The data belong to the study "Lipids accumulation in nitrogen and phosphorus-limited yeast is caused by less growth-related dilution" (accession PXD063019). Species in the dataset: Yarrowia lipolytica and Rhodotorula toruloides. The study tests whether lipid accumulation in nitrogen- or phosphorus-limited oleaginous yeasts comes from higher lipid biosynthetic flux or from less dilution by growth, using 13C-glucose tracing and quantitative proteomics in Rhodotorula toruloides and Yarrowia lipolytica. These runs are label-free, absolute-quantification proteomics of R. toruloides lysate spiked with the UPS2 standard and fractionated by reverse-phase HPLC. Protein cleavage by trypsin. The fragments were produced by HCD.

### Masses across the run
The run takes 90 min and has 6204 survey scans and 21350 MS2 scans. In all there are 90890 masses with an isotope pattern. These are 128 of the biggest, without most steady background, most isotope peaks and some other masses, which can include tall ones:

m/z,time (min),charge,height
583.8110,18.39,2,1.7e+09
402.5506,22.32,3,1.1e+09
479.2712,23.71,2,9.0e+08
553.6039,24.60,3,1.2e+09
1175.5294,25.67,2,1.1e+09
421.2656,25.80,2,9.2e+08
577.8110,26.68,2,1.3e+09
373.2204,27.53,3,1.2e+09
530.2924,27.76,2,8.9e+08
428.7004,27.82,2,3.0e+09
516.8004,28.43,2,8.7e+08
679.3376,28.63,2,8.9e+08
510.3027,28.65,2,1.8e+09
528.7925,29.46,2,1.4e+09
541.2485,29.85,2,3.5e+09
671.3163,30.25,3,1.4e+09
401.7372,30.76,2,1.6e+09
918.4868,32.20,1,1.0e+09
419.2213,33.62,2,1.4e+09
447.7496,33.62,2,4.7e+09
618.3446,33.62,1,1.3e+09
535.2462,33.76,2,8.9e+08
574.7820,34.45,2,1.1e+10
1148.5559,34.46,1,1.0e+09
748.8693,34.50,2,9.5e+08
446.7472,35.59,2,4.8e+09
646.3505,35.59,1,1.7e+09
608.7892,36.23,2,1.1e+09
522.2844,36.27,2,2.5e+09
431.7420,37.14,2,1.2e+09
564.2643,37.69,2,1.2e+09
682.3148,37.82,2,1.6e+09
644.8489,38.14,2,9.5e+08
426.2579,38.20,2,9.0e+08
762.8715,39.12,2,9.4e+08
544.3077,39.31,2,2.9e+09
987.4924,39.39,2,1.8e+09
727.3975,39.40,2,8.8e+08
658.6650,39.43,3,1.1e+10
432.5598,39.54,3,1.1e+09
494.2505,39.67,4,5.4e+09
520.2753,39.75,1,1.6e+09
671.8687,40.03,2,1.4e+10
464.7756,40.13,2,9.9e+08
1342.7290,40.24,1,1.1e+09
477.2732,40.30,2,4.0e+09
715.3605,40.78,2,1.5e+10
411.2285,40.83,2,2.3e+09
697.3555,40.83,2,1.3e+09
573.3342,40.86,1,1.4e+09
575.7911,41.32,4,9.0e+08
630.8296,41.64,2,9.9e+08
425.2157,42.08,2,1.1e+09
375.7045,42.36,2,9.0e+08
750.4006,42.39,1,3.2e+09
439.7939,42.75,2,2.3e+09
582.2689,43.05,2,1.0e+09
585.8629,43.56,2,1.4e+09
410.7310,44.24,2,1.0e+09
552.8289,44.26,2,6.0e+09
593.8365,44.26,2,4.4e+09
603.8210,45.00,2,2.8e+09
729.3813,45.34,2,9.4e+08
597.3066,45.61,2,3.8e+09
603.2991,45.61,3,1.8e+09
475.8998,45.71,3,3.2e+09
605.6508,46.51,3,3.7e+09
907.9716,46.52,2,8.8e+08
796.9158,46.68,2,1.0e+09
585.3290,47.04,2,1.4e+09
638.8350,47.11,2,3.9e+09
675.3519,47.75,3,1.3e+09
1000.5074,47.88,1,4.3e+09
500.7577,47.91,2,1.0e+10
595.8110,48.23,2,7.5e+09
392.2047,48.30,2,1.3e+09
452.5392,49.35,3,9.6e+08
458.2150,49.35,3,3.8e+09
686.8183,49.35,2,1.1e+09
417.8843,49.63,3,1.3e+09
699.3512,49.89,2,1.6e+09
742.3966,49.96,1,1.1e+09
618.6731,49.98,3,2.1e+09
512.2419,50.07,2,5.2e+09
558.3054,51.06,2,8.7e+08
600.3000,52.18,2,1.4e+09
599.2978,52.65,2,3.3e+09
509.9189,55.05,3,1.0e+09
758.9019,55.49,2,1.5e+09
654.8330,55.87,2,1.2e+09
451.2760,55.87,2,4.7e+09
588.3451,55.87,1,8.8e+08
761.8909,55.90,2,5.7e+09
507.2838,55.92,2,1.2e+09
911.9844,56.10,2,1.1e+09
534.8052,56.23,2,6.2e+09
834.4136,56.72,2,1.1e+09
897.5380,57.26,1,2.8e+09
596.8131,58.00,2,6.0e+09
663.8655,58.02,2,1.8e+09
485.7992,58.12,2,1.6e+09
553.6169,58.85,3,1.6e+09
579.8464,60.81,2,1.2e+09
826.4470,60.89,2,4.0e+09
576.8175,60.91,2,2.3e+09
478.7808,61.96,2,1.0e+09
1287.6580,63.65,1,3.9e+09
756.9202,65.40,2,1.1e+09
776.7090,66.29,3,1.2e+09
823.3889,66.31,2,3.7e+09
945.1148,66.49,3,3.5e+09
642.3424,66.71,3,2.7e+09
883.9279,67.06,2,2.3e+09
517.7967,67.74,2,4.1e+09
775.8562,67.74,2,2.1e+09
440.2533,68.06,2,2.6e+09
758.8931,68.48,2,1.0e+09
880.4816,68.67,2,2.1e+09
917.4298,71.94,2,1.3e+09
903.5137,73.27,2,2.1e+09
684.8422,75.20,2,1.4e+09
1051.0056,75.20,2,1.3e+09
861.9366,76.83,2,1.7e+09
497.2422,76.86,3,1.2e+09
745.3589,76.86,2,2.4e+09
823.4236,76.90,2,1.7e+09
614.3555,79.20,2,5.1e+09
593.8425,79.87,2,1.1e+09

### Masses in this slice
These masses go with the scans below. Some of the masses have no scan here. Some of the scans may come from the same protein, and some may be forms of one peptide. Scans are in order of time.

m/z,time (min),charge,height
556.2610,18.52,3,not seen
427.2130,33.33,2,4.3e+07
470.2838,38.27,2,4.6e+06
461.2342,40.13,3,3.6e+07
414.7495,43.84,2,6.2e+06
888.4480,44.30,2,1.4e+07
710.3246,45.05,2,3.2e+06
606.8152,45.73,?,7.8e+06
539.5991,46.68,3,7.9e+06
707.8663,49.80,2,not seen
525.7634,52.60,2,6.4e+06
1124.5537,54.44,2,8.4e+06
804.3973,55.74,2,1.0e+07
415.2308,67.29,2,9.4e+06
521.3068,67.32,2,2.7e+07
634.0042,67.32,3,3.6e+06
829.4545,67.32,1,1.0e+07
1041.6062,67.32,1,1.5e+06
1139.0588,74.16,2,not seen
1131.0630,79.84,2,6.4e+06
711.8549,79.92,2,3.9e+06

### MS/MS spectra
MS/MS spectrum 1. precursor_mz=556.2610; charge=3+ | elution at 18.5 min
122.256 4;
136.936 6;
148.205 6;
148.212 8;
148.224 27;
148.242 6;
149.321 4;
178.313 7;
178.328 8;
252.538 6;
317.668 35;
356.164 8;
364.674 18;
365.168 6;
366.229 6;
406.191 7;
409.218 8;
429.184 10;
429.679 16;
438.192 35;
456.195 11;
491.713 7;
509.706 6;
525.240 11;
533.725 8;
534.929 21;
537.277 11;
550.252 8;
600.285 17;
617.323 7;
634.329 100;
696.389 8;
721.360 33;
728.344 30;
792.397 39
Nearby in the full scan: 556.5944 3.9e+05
Best match: RQNSNQM(ox)ASPQSFR
Assignment confidence: 99%
From: BY PROTMAP: gi|472582840|gb|EMS20511.1| protein of heat shock protein Hsp70 family [Rhodosporidium toruloides NP11] gi|647402101|emb|CDR48409.1| RHTO0S17e02960g1_1 [Rhodosporidium toruloides] (FGENESH: predicted gene_13.29, A0A0K3CMZ2)
Peak identities:
y5: 634.329
y7: 792.397
y5(2+): 317.668
b7(2+): 438.192
y6: 721.360
b6: 728.344
parent-CH4SO(3+): 534.929
b6(2+): 364.674
b5: 600.285
b7-NH3(2+): 429.679
y9-H2O(2+): 525.240
y4: 537.277
b7-H2O(2+): 429.184
b6-NH3(2+): 356.164
parent-H2O(3+): 550.252
y3: 409.218

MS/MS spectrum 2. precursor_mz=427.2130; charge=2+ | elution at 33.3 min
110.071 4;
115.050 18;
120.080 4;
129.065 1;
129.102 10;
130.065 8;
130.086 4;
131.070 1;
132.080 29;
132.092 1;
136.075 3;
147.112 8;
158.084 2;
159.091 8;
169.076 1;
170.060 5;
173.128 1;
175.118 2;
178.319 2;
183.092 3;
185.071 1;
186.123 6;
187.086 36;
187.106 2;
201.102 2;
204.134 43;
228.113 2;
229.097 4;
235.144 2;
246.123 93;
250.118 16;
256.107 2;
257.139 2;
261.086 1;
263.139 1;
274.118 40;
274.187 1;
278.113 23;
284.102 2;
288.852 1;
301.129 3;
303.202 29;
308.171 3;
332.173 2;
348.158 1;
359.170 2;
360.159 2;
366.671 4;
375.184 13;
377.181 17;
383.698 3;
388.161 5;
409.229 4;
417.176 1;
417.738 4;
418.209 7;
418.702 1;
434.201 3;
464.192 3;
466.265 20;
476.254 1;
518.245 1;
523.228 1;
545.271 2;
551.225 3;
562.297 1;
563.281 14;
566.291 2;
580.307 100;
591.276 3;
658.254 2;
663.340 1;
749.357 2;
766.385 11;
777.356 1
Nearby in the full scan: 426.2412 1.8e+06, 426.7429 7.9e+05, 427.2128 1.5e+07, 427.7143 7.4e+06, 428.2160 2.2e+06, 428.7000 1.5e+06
Best match: SWNYVGK
Assignment confidence: 99%
From: linoleate 8R-lipoxygenase (FGENESH: predicted gene_11.116, A0A0K3CJB8)
Peak identities:
y5: 580.307
a2: 246.123
y2: 204.134
b2: 274.118
y3: 303.202
internal-NY: 278.113
y4: 466.265
internal-NYV: 377.181
internal-NY-CO: 250.118
y5-NH3: 563.281
y6-NH3(2+): 375.184
y6: 766.385
y1-H2O: 129.102
imm W: 159.091
y1: 147.112
parent-H2O(2+): 418.209
y2-H2O: 186.123
b3: 388.161
y1-NH3: 130.086
y6(2+): 383.698
imm Y: 136.075
internal-WN: 301.129
b4: 551.225
internal-WNY: 464.192
internal-NYVG: 434.201
internal-YV-CO: 235.144
y2-NH3: 187.106
y6-NH3: 749.357
b2-H2O: 256.107
a4: 523.228
parent-NH3(2+): 418.702
internal-YV: 263.139

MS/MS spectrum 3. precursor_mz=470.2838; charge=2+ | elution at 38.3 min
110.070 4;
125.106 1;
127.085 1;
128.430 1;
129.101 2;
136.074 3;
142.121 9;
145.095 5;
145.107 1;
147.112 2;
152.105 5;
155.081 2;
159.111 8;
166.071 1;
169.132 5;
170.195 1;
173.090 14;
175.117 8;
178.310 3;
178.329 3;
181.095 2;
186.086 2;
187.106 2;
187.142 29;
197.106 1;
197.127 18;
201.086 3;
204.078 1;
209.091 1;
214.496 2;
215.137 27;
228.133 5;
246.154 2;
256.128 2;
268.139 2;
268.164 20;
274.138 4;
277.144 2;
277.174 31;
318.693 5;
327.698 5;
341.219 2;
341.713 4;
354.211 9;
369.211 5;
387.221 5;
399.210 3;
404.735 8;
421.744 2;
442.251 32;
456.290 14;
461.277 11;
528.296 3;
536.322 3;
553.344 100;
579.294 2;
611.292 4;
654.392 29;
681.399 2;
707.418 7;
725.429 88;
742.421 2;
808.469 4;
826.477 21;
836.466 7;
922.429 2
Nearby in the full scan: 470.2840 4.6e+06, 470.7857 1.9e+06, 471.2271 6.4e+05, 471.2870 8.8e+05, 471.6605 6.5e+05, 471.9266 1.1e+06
Best match: LTATPPIAR
Assignment confidence: 99%
From: SH3 domain-containing protein (AAT19DRAFT_8926, A0A2T0AIM1)
Peak identities:
y5: 553.344
y7: 725.429
y5(2+): 277.174
a2: 187.142
y6: 654.392
b2: 215.137
y8: 826.477
b3-H2O: 268.164
b2-H2O: 197.127
y4: 456.290
internal-TA: 173.090
parent-H2O(2+): 461.277
y7-H2O(2+): 354.211
y1: 175.117
y8-H2O(2+): 404.735
y7-H2O: 707.418
internal-TA-CO: 145.095
b4: 387.221
b4-H2O: 369.211
y6(2+): 327.698
y6-H2O(2+): 318.693
internal-TAT: 274.138
y8-H2O: 808.469
y5-NH3: 536.322
internal-TA-H2O: 155.081
internal-TAT-H2O: 256.128
y2: 246.154

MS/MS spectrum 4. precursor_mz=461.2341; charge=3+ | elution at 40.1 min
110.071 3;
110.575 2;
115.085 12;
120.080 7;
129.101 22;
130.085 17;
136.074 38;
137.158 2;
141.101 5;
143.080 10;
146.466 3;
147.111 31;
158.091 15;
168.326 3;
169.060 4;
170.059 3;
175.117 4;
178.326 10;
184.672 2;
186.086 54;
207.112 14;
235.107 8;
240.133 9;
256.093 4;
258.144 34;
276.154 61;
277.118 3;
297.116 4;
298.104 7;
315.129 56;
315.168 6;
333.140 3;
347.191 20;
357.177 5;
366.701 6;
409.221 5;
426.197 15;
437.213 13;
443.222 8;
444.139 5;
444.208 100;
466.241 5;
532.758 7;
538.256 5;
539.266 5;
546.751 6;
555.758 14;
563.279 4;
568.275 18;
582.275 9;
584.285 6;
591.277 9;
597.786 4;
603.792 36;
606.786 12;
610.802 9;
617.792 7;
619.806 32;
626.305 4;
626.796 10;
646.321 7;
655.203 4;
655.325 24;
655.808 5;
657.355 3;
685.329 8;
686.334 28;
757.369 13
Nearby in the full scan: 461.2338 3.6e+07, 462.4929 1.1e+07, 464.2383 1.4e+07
Best match: no confident match

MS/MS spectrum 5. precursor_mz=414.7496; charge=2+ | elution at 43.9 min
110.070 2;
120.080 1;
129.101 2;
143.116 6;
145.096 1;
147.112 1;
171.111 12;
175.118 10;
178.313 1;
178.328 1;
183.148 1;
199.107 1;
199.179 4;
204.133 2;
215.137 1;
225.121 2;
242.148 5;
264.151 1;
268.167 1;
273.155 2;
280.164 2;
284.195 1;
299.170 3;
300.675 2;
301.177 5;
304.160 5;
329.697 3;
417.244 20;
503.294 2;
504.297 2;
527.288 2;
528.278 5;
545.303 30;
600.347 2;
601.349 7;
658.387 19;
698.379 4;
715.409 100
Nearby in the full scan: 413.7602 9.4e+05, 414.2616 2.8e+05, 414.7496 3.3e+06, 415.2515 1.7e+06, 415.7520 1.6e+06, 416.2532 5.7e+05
Best match: IGLQIER
Assignment confidence: 99%
From: Poly(A) polymerase (FGENESH: predicted gene_9.278, A0A0K3CPF2)
Peak identities:
y6: 715.409
y4: 545.303
y3: 417.244
y5: 658.387
b2: 171.111
y1: 175.118
a2: 143.116
y4-NH3: 528.278
internal-LQ: 242.148
y2: 304.160
y6-NH3: 698.379
y5(2+): 329.697
internal-GLQ: 299.170
y4(2+): 273.155
y4-H2O: 527.288
y4-H2O(2+): 264.151
b3: 284.195

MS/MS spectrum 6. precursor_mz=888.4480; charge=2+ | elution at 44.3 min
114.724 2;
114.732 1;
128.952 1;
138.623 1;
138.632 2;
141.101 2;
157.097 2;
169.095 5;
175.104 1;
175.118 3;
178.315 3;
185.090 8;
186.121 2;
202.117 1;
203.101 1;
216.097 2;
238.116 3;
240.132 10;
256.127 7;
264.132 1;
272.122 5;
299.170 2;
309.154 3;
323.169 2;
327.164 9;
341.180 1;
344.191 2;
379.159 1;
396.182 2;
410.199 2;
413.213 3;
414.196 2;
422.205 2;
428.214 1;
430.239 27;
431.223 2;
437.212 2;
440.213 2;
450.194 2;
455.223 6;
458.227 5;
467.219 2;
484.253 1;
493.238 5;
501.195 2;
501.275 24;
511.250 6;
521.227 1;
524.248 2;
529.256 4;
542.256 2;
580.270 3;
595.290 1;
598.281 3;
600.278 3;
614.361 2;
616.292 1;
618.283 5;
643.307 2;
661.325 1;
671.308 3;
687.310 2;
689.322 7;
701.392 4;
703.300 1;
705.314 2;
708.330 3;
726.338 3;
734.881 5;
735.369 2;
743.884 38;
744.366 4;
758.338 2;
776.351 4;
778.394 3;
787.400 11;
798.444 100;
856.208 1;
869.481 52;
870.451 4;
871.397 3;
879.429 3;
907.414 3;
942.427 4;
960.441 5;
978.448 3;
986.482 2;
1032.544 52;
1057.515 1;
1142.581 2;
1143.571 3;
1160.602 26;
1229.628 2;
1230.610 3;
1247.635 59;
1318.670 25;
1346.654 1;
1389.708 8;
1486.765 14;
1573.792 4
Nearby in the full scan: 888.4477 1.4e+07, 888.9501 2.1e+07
Best match: TTSPAASQYAPSIAPSAR
Assignment confidence: 99%
From: Proteophosphoglycan 5 (FGENESH: predicted gene_12.159, A0A0K3CMD7)
Peak identities:
y8: 798.444
y12: 1247.635
y9: 869.481
y10: 1032.544
y15(2+): 743.884
y4: 430.239
y11: 1160.602
y13: 1318.670
y5: 501.275
y15: 1486.765
y16(2+): 787.400
internal-PAA: 240.132
internal-SPAA: 327.164
b2-H2O: 185.090
y14: 1389.708
internal-SPA: 256.127
internal-PAASQ: 455.223
b6-H2O: 511.250
b3-H2O: 272.122
b10-H2O: 960.441
y15-H2O(2+): 734.881
b5: 458.227
internal-PA: 169.095
internal-PAASQY: 618.283
b6: 529.256
y16: 1573.792
y7: 701.392
internal-SPA-H2O: 238.116
b7-H2O: 598.281
y1: 175.118
b10: 978.448
y16-H2O(2+): 778.394
b8-H2O: 726.338
y11-NH3: 1143.571
b9: 907.414
y12-NH3: 1230.610
y4-NH3: 413.213
internal-ASQY: 450.194
y6: 614.361
y15-NH3(2+): 735.369
internal-PA-CO: 141.101
y12-H2O: 1229.628
y11-H2O: 1142.581
b5-H2O: 440.213
internal-SQ: 216.097
b14: 1346.654
y5-NH3: 484.253
internal-SQY: 379.159
b7: 616.292
b2: 203.101

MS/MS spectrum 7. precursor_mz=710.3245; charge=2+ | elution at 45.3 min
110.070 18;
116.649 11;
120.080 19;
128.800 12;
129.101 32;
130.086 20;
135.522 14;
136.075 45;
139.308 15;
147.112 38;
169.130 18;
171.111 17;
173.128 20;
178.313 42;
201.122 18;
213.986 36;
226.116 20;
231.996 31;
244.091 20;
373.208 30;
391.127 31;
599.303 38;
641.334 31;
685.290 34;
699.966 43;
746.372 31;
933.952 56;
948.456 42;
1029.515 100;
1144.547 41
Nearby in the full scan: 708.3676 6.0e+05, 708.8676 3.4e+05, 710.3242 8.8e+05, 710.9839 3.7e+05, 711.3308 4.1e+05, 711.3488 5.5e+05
Best match: AGM(ox)DPSVFPEPEK
Assignment confidence: 99%
From: linoleate 8R-lipoxygenase (FGENESH: predicted gene_11.116, A0A0K3CJB8)
Peak identities:
y9: 1029.515
y10: 1144.547
y5: 599.303
y1: 147.112
y1-H2O: 129.101
y6: 746.372
b4: 391.127
y3: 373.208
y1-NH3: 130.086
imm F: 120.080

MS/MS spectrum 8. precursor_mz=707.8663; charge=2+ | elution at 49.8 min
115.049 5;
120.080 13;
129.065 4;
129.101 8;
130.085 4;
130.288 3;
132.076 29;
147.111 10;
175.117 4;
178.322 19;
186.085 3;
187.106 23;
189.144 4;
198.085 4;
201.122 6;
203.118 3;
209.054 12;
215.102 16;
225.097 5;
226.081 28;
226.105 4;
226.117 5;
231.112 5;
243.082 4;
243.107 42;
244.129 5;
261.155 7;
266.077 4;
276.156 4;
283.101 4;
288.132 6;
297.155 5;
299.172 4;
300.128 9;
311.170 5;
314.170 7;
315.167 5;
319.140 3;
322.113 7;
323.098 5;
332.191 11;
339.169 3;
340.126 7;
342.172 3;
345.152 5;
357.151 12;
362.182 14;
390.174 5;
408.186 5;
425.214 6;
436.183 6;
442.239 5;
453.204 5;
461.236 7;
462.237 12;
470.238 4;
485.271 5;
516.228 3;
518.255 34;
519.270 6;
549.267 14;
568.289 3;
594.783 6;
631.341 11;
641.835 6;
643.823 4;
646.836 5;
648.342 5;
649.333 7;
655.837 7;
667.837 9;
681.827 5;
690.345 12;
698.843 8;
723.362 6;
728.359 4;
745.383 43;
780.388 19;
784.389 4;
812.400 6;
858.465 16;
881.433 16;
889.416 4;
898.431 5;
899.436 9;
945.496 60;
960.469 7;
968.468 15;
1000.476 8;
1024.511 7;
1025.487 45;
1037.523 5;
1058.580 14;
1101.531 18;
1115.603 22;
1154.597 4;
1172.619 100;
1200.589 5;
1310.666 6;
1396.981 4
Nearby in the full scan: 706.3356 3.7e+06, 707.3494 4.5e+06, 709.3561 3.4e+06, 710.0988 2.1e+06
Best match: NQGGLSINIGEANK
Assignment confidence: 99%
From: SH3 domain-containing protein (AAT19DRAFT_8926, A0A2T0AIM1)
Peak identities:
y12: 1172.619
y9: 945.496
y7: 745.383
b2: 243.107
y5: 518.255
b2-NH3: 226.081
y11: 1115.603
y8: 858.465
y10: 1058.580
b4: 357.151
y6: 631.341
y3: 332.191
y1: 147.111
b3: 300.128
y1-H2O: 129.101
y4: 461.236
b4-NH3: 340.126
y2: 261.155
internal-LS: 201.122
y13-H2O(2+): 641.835
a5: 442.239
y2-NH3: 244.129
b5-NH3: 453.204
y3-NH3: 315.167
b2-H2O: 225.097
internal-GG: 115.049
y1-NH3: 130.085
y7-NH3: 728.359
b5: 470.238
b8: 784.389
b3-NH3: 283.101
internal-QG: 186.085

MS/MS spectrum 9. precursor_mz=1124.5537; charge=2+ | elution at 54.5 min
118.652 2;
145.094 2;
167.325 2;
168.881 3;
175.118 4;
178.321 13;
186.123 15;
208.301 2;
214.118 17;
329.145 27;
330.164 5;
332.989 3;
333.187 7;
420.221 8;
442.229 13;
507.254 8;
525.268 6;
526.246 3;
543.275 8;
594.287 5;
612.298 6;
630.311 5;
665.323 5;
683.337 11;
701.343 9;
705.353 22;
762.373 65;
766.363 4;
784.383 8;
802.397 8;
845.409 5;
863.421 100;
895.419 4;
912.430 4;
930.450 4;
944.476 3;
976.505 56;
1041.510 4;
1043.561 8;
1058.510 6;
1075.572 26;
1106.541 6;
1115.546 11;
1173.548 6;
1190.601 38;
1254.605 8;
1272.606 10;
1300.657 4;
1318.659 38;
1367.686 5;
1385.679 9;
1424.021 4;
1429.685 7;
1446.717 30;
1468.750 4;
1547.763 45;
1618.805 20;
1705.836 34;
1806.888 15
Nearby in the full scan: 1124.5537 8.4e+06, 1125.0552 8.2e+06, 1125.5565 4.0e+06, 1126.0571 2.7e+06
Best match: NVDLTSATQQDVITGPTSSSAR
Assignment confidence: 99%
From: SH3 domain-containing protein (AAT19DRAFT_8926, A0A2T0AIM1)
Peak identities:
y9: 863.421
y8: 762.373
y10: 976.505
y15: 1547.763
y13: 1318.659
y12: 1190.601
y17: 1705.836
y14: 1446.717
b3: 329.145
y11: 1075.572
y7: 705.353
y16: 1618.805
b2: 214.118
a2: 186.123
y18: 1806.888
b4: 442.229
b7-H2O: 683.337
parent-H2O(2+): 1115.546
b12: 1272.606
b7: 701.343
b13: 1385.679
y4: 420.221
b5: 543.275
b12-H2O: 1254.605
b8-H2O: 784.383
y5: 507.254
b8: 802.397
y3: 333.187
y14-NH3: 1429.685
b11: 1173.548
b6-H2O: 612.298
b10: 1058.510
b5-H2O: 525.268
y9-H2O: 845.409
internal-DLT: 330.164
b6: 630.311
b13-H2O: 1367.686
y13-H2O: 1300.657
y1: 175.118
b9: 930.450
b5-NH3: 526.246

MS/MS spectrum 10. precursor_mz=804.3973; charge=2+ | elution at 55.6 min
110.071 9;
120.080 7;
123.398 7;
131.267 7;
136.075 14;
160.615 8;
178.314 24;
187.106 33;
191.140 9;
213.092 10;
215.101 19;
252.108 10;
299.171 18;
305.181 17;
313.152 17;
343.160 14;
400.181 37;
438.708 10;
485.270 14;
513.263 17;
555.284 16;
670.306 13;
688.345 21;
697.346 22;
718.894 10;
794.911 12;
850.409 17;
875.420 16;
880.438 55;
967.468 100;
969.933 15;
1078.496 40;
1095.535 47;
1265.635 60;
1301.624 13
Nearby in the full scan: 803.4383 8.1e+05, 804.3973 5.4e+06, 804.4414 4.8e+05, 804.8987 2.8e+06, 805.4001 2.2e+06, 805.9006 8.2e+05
Best match: DVQGLQSPIDSYTGK
Assignment confidence: 99%
From: uracil phosphoribosyltransferase (RHTO0S_16e04940g, A0A061BE59)
Peak identities:
y9: 967.468
y12: 1265.635
y8: 880.438
y10: 1095.535
y10-NH3: 1078.496
b4: 400.181
a2: 187.106
y13(2+): 697.346
y13-H2O(2+): 688.345
b2: 215.101
internal-QGL: 299.171
b5: 513.263
internal-QSP: 313.152
y3: 305.181
y5: 555.284
b3: 343.160
a5: 485.270
imm Y: 136.075
y6: 670.306

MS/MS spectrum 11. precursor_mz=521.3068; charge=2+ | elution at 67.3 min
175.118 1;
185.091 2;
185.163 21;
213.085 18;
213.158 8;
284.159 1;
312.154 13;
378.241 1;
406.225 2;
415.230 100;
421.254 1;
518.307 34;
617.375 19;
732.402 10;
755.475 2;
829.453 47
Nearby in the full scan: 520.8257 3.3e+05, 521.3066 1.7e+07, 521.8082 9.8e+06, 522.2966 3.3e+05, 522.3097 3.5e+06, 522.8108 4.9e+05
Best match: LVPDVPVFR
Assignment confidence: 99%
From: Poly(A) polymerase (FGENESH: predicted gene_9.278, A0A0K3CPF2)
Peak identities:
y7(2+): 415.230
y7: 829.453
y4: 518.307
a2: 185.163
y5: 617.375
internal-PD: 213.085
internal-VPD: 312.154
y6: 732.402
b2: 213.158
internal-PD-CO: 185.091
y7-H2O(2+): 406.225
y3: 421.254
y1: 175.118

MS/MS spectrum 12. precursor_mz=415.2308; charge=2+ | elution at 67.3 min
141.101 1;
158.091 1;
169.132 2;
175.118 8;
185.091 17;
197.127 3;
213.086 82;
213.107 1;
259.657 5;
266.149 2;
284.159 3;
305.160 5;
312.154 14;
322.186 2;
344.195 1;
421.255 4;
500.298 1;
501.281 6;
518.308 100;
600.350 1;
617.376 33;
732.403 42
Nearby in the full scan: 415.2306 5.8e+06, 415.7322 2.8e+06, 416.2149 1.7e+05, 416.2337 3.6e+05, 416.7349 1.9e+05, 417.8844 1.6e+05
Compared with scan 11, this peptide measures about 212.15 Da lighter. The two peak together, so the shorter may have broken off the longer in the ion source. The peaks in common include scan 11's y1, y3, y4, y5 and y6.
Best match: PDVPVFR
Assignment confidence: 99%
From: Poly(A) polymerase (FGENESH: predicted gene_9.278, A0A0K3CPF2)
Peak identities:
y4: 518.308
b2: 213.086
y6: 732.403
y5: 617.376
a2: 185.091
b3: 312.154
y1: 175.118
y4-NH3: 501.281
y4(2+): 259.657
y2-NH3: 305.160
y3: 421.255
internal-VP: 197.127
a3: 284.159
y2: 322.186
internal-VP-CO: 169.132
internal-PVF: 344.195
y1-NH3: 158.091
y4-H2O: 500.298
y5-NH3: 600.350

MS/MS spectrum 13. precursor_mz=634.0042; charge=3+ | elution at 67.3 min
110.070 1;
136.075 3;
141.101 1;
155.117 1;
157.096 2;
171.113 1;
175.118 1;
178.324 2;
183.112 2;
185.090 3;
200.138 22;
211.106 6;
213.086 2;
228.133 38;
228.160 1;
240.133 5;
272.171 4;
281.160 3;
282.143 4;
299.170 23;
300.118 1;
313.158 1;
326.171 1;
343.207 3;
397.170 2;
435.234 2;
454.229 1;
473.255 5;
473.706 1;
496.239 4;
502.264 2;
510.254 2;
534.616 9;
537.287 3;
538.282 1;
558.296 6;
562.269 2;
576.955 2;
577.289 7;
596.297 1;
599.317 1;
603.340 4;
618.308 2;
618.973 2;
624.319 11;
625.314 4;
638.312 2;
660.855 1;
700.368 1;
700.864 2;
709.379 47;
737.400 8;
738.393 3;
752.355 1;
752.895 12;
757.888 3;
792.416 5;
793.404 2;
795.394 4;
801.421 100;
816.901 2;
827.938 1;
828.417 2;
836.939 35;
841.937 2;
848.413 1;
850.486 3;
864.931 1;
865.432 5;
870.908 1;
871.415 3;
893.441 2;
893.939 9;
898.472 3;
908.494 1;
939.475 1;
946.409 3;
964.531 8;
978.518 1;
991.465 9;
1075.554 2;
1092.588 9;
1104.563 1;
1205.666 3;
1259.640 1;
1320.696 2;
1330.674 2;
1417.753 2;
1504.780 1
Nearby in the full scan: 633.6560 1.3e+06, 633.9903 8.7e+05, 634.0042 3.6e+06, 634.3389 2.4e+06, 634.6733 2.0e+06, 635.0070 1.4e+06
Best match: NLAPSPDIQNLISGHAPR
Assignment confidence: 99%
From: linoleate 8R-lipoxygenase (FGENESH: predicted gene_11.116, A0A0K3CJB8)
Peak identities:
y15(2+): 801.421
y13(2+): 709.379
b2: 228.133
y16(2+): 836.939
b3: 299.170
a2: 200.138
y14(2+): 752.895
y6: 624.319
y10: 1092.588
y15(3+): 534.616
y7: 737.400
y9: 964.531
b2-NH3: 211.106
y16(3+): 558.296
y15-H2O(2+): 792.416
b3-NH3: 282.143
y2: 272.171
y11(2+): 603.340
y3: 343.207
y5: 537.287
internal-PS: 185.090
b3-H2O: 281.160
y8: 850.486
y11: 1205.666
internal-PSPD: 397.170
y13: 1417.753
internal-PSPDI: 510.254
internal-PS-CO: 157.096
internal-PD: 213.086
y13-NH3(2+): 700.864
internal-PSPDIQ: 638.312
y10-NH3: 1075.554
y12: 1320.696
imm H: 110.070
y1: 175.118
internal-PDI: 326.171
y16-H2O(2+): 827.938
y10-NH3(2+): 538.282
y12(2+): 660.855
y14: 1504.780
internal-SPD: 300.118
internal-PDIQ: 454.229
y13-H2O(2+): 700.368

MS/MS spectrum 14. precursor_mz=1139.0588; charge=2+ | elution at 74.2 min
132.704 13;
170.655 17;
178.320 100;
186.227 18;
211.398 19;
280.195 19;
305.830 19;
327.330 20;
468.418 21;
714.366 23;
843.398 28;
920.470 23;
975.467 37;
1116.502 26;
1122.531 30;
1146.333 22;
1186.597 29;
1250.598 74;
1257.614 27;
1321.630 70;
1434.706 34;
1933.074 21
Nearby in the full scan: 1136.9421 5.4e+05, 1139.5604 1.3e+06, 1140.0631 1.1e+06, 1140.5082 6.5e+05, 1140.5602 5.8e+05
Best match: ILAEATDEIAGAFGANGSPVAM(ox)R
Assignment confidence: 90%
From: linoleate 8R-lipoxygenase (FGENESH: predicted gene_11.116, A0A0K3CJB8)
Peak identities:
y13: 1250.598
y14: 1321.630
y10: 975.467
y15: 1434.706
y11: 1122.531
y13-CH4SO: 1186.597
b8: 843.398
b7: 714.366

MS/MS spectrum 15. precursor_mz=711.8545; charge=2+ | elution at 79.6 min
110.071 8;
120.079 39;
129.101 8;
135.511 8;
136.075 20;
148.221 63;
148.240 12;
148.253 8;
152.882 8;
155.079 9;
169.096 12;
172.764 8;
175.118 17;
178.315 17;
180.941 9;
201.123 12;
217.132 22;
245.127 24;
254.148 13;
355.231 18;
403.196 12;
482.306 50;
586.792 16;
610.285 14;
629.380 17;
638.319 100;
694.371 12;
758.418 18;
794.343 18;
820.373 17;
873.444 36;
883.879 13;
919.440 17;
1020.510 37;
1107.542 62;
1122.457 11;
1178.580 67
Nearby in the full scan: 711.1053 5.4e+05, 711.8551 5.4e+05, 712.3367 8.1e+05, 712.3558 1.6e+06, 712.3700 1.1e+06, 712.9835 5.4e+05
Best match: FPASFDEFPPLR
Assignment confidence: 99%
From: Uroporphyrinogen decarboxylase (FGENESH: predicted gene_5.377, A0A0K3CIC7)
Peak identities:
y11(2+): 638.319
y10: 1178.580
y9: 1107.542
y4: 482.306
imm F: 120.079
y8: 1020.510
y7: 873.444
b2: 245.127
a2: 217.132
y6: 758.418
y1: 175.118
y5: 629.380
b4: 403.196
internal-PA: 169.096

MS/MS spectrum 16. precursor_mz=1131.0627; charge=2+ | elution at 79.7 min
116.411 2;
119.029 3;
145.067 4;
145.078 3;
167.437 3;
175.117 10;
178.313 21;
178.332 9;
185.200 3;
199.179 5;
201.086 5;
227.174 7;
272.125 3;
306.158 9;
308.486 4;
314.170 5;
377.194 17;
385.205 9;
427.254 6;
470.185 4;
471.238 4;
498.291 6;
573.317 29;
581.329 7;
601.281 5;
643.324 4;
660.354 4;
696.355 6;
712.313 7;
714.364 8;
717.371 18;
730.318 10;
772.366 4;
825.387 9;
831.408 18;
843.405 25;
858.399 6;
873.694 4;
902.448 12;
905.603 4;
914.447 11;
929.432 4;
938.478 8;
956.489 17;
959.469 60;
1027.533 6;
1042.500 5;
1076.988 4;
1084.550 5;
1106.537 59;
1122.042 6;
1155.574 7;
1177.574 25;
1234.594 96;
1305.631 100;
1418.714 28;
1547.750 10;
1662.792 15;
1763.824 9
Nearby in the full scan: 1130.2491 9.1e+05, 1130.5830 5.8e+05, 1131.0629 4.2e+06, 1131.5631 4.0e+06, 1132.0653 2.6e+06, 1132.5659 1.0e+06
Against scan 14, this peptide measures about 15.99 Da lighter. The peaks in common include scan 14's b7 and b8. Shifted by that mass: that scan's y10 to 959.469, y11 to 1106.537, y13 to 1234.594, y14 to 1305.631, y15 to 1418.714.
Best match: ILAEATDEIAGAFGANGSPVAMR
Assignment confidence: 99%
From: linoleate 8R-lipoxygenase (FGENESH: predicted gene_11.116, A0A0K3CJB8)
Peak identities:
y14: 1305.631
y13: 1234.594
y10: 959.469
y11: 1106.537
y5: 573.317
y15: 1418.714
y12: 1177.574
b8: 843.405
y7: 717.371
y8: 831.408
y3: 377.194
b9: 956.489
y17: 1662.792
y9: 902.448
y16: 1547.750
y1: 175.117
y18: 1763.824
b8-H2O: 825.387
internal-LAEA: 385.205
y2: 306.158
b7: 714.364
b9-H2O: 938.478
b6-H2O: 581.329
b2: 227.174
b12: 1155.574
b10: 1027.533
b4: 427.254
b5: 498.291
parent-H2O(2+): 1122.042
b7-H2O: 696.355
internal-AE: 201.086
internal-LAE: 314.170
a2: 199.179
b11: 1084.550
y6: 660.354
y6-NH3: 643.324
internal-AEA: 272.125

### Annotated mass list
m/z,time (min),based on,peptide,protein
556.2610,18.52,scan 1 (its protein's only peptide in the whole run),RQNSNQM(ox)ASPQSFR,BY PROTMAP: gi|472582840|gb|EMS20511.1| protein of heat shock protein Hsp70 family [Rhodosporidium toruloides NP11] gi|647402101|emb|CDR48409.1| RHTO0S17e02960g1_1 [Rhodosporidium toruloides] (A0A0K3CMZ2) (rests on one peptide)
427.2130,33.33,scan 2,SWNYVGK,linoleate 8R-lipoxygenase (A0A0K3CJB8)
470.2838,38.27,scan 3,LTATPPIAR,SH3 domain-containing protein (A0A2T0AIM1)
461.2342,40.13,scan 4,not assigned,-
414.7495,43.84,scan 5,IGLQIER,Poly(A) polymerase (A0A0K3CPF2)
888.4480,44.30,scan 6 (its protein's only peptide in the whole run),TTSPAASQYAPSIAPSAR,Proteophosphoglycan 5 (A0A0K3CMD7) (rests on one peptide)
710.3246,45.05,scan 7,AGM(ox)DPSVFPEPEK,linoleate 8R-lipoxygenase (A0A0K3CJB8)
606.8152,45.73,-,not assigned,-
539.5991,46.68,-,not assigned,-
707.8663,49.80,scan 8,NQGGLSINIGEANK,SH3 domain-containing protein (A0A2T0AIM1)
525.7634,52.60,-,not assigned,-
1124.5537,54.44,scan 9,NVDLTSATQQDVITGPTSSSAR,SH3 domain-containing protein (A0A2T0AIM1)
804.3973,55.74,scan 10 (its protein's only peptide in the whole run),DVQGLQSPIDSYTGK,uracil phosphoribosyltransferase (A0A061BE59) (rests on one peptide)
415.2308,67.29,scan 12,PDVPVFR,Poly(A) polymerase (A0A0K3CPF2)
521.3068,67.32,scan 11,LVPDVPVFR,Poly(A) polymerase (A0A0K3CPF2)
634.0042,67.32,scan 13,NLAPSPDIQNLISGHAPR,linoleate 8R-lipoxygenase (A0A0K3CJB8)
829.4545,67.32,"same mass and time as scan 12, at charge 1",PDVPVFR,Poly(A) polymerase (A0A0K3CPF2)
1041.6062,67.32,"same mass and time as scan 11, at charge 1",LVPDVPVFR,Poly(A) polymerase (A0A0K3CPF2)
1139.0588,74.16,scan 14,ILAEATDEIAGAFGANGSPVAM(ox)R,linoleate 8R-lipoxygenase (A0A0K3CJB8)
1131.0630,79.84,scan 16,ILAEATDEIAGAFGANGSPVAMR,linoleate 8R-lipoxygenase (A0A0K3CJB8)
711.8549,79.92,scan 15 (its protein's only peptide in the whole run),FPASFDEFPPLR,Uroporphyrinogen decarboxylase (A0A0K3CIC7) (rests on one peptide)

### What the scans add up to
- Scans 2, 7, 13, 14 and 16: 4 peptides of linoleate 8R-lipoxygenase (FGENESH: predicted gene_11.116, A0A0K3CJB8). These scans cover residues 370-387, 475-497, 763-769 and 1007-1019 of its 1107 residues.
- Scans 3, 8 and 9: 3 peptides of SH3 domain-containing protein (AAT19DRAFT_8926, A0A2T0AIM1). These scans cover residues 45-58, 238-259 and 575-583 of its 948 residues.
- Scans 5, 11 and 12: 3 peptides of Poly(A) polymerase (FGENESH: predicted gene_9.278, A0A0K3CPF2). These scans cover residues 199-207 and 474-480 of its 703 residues.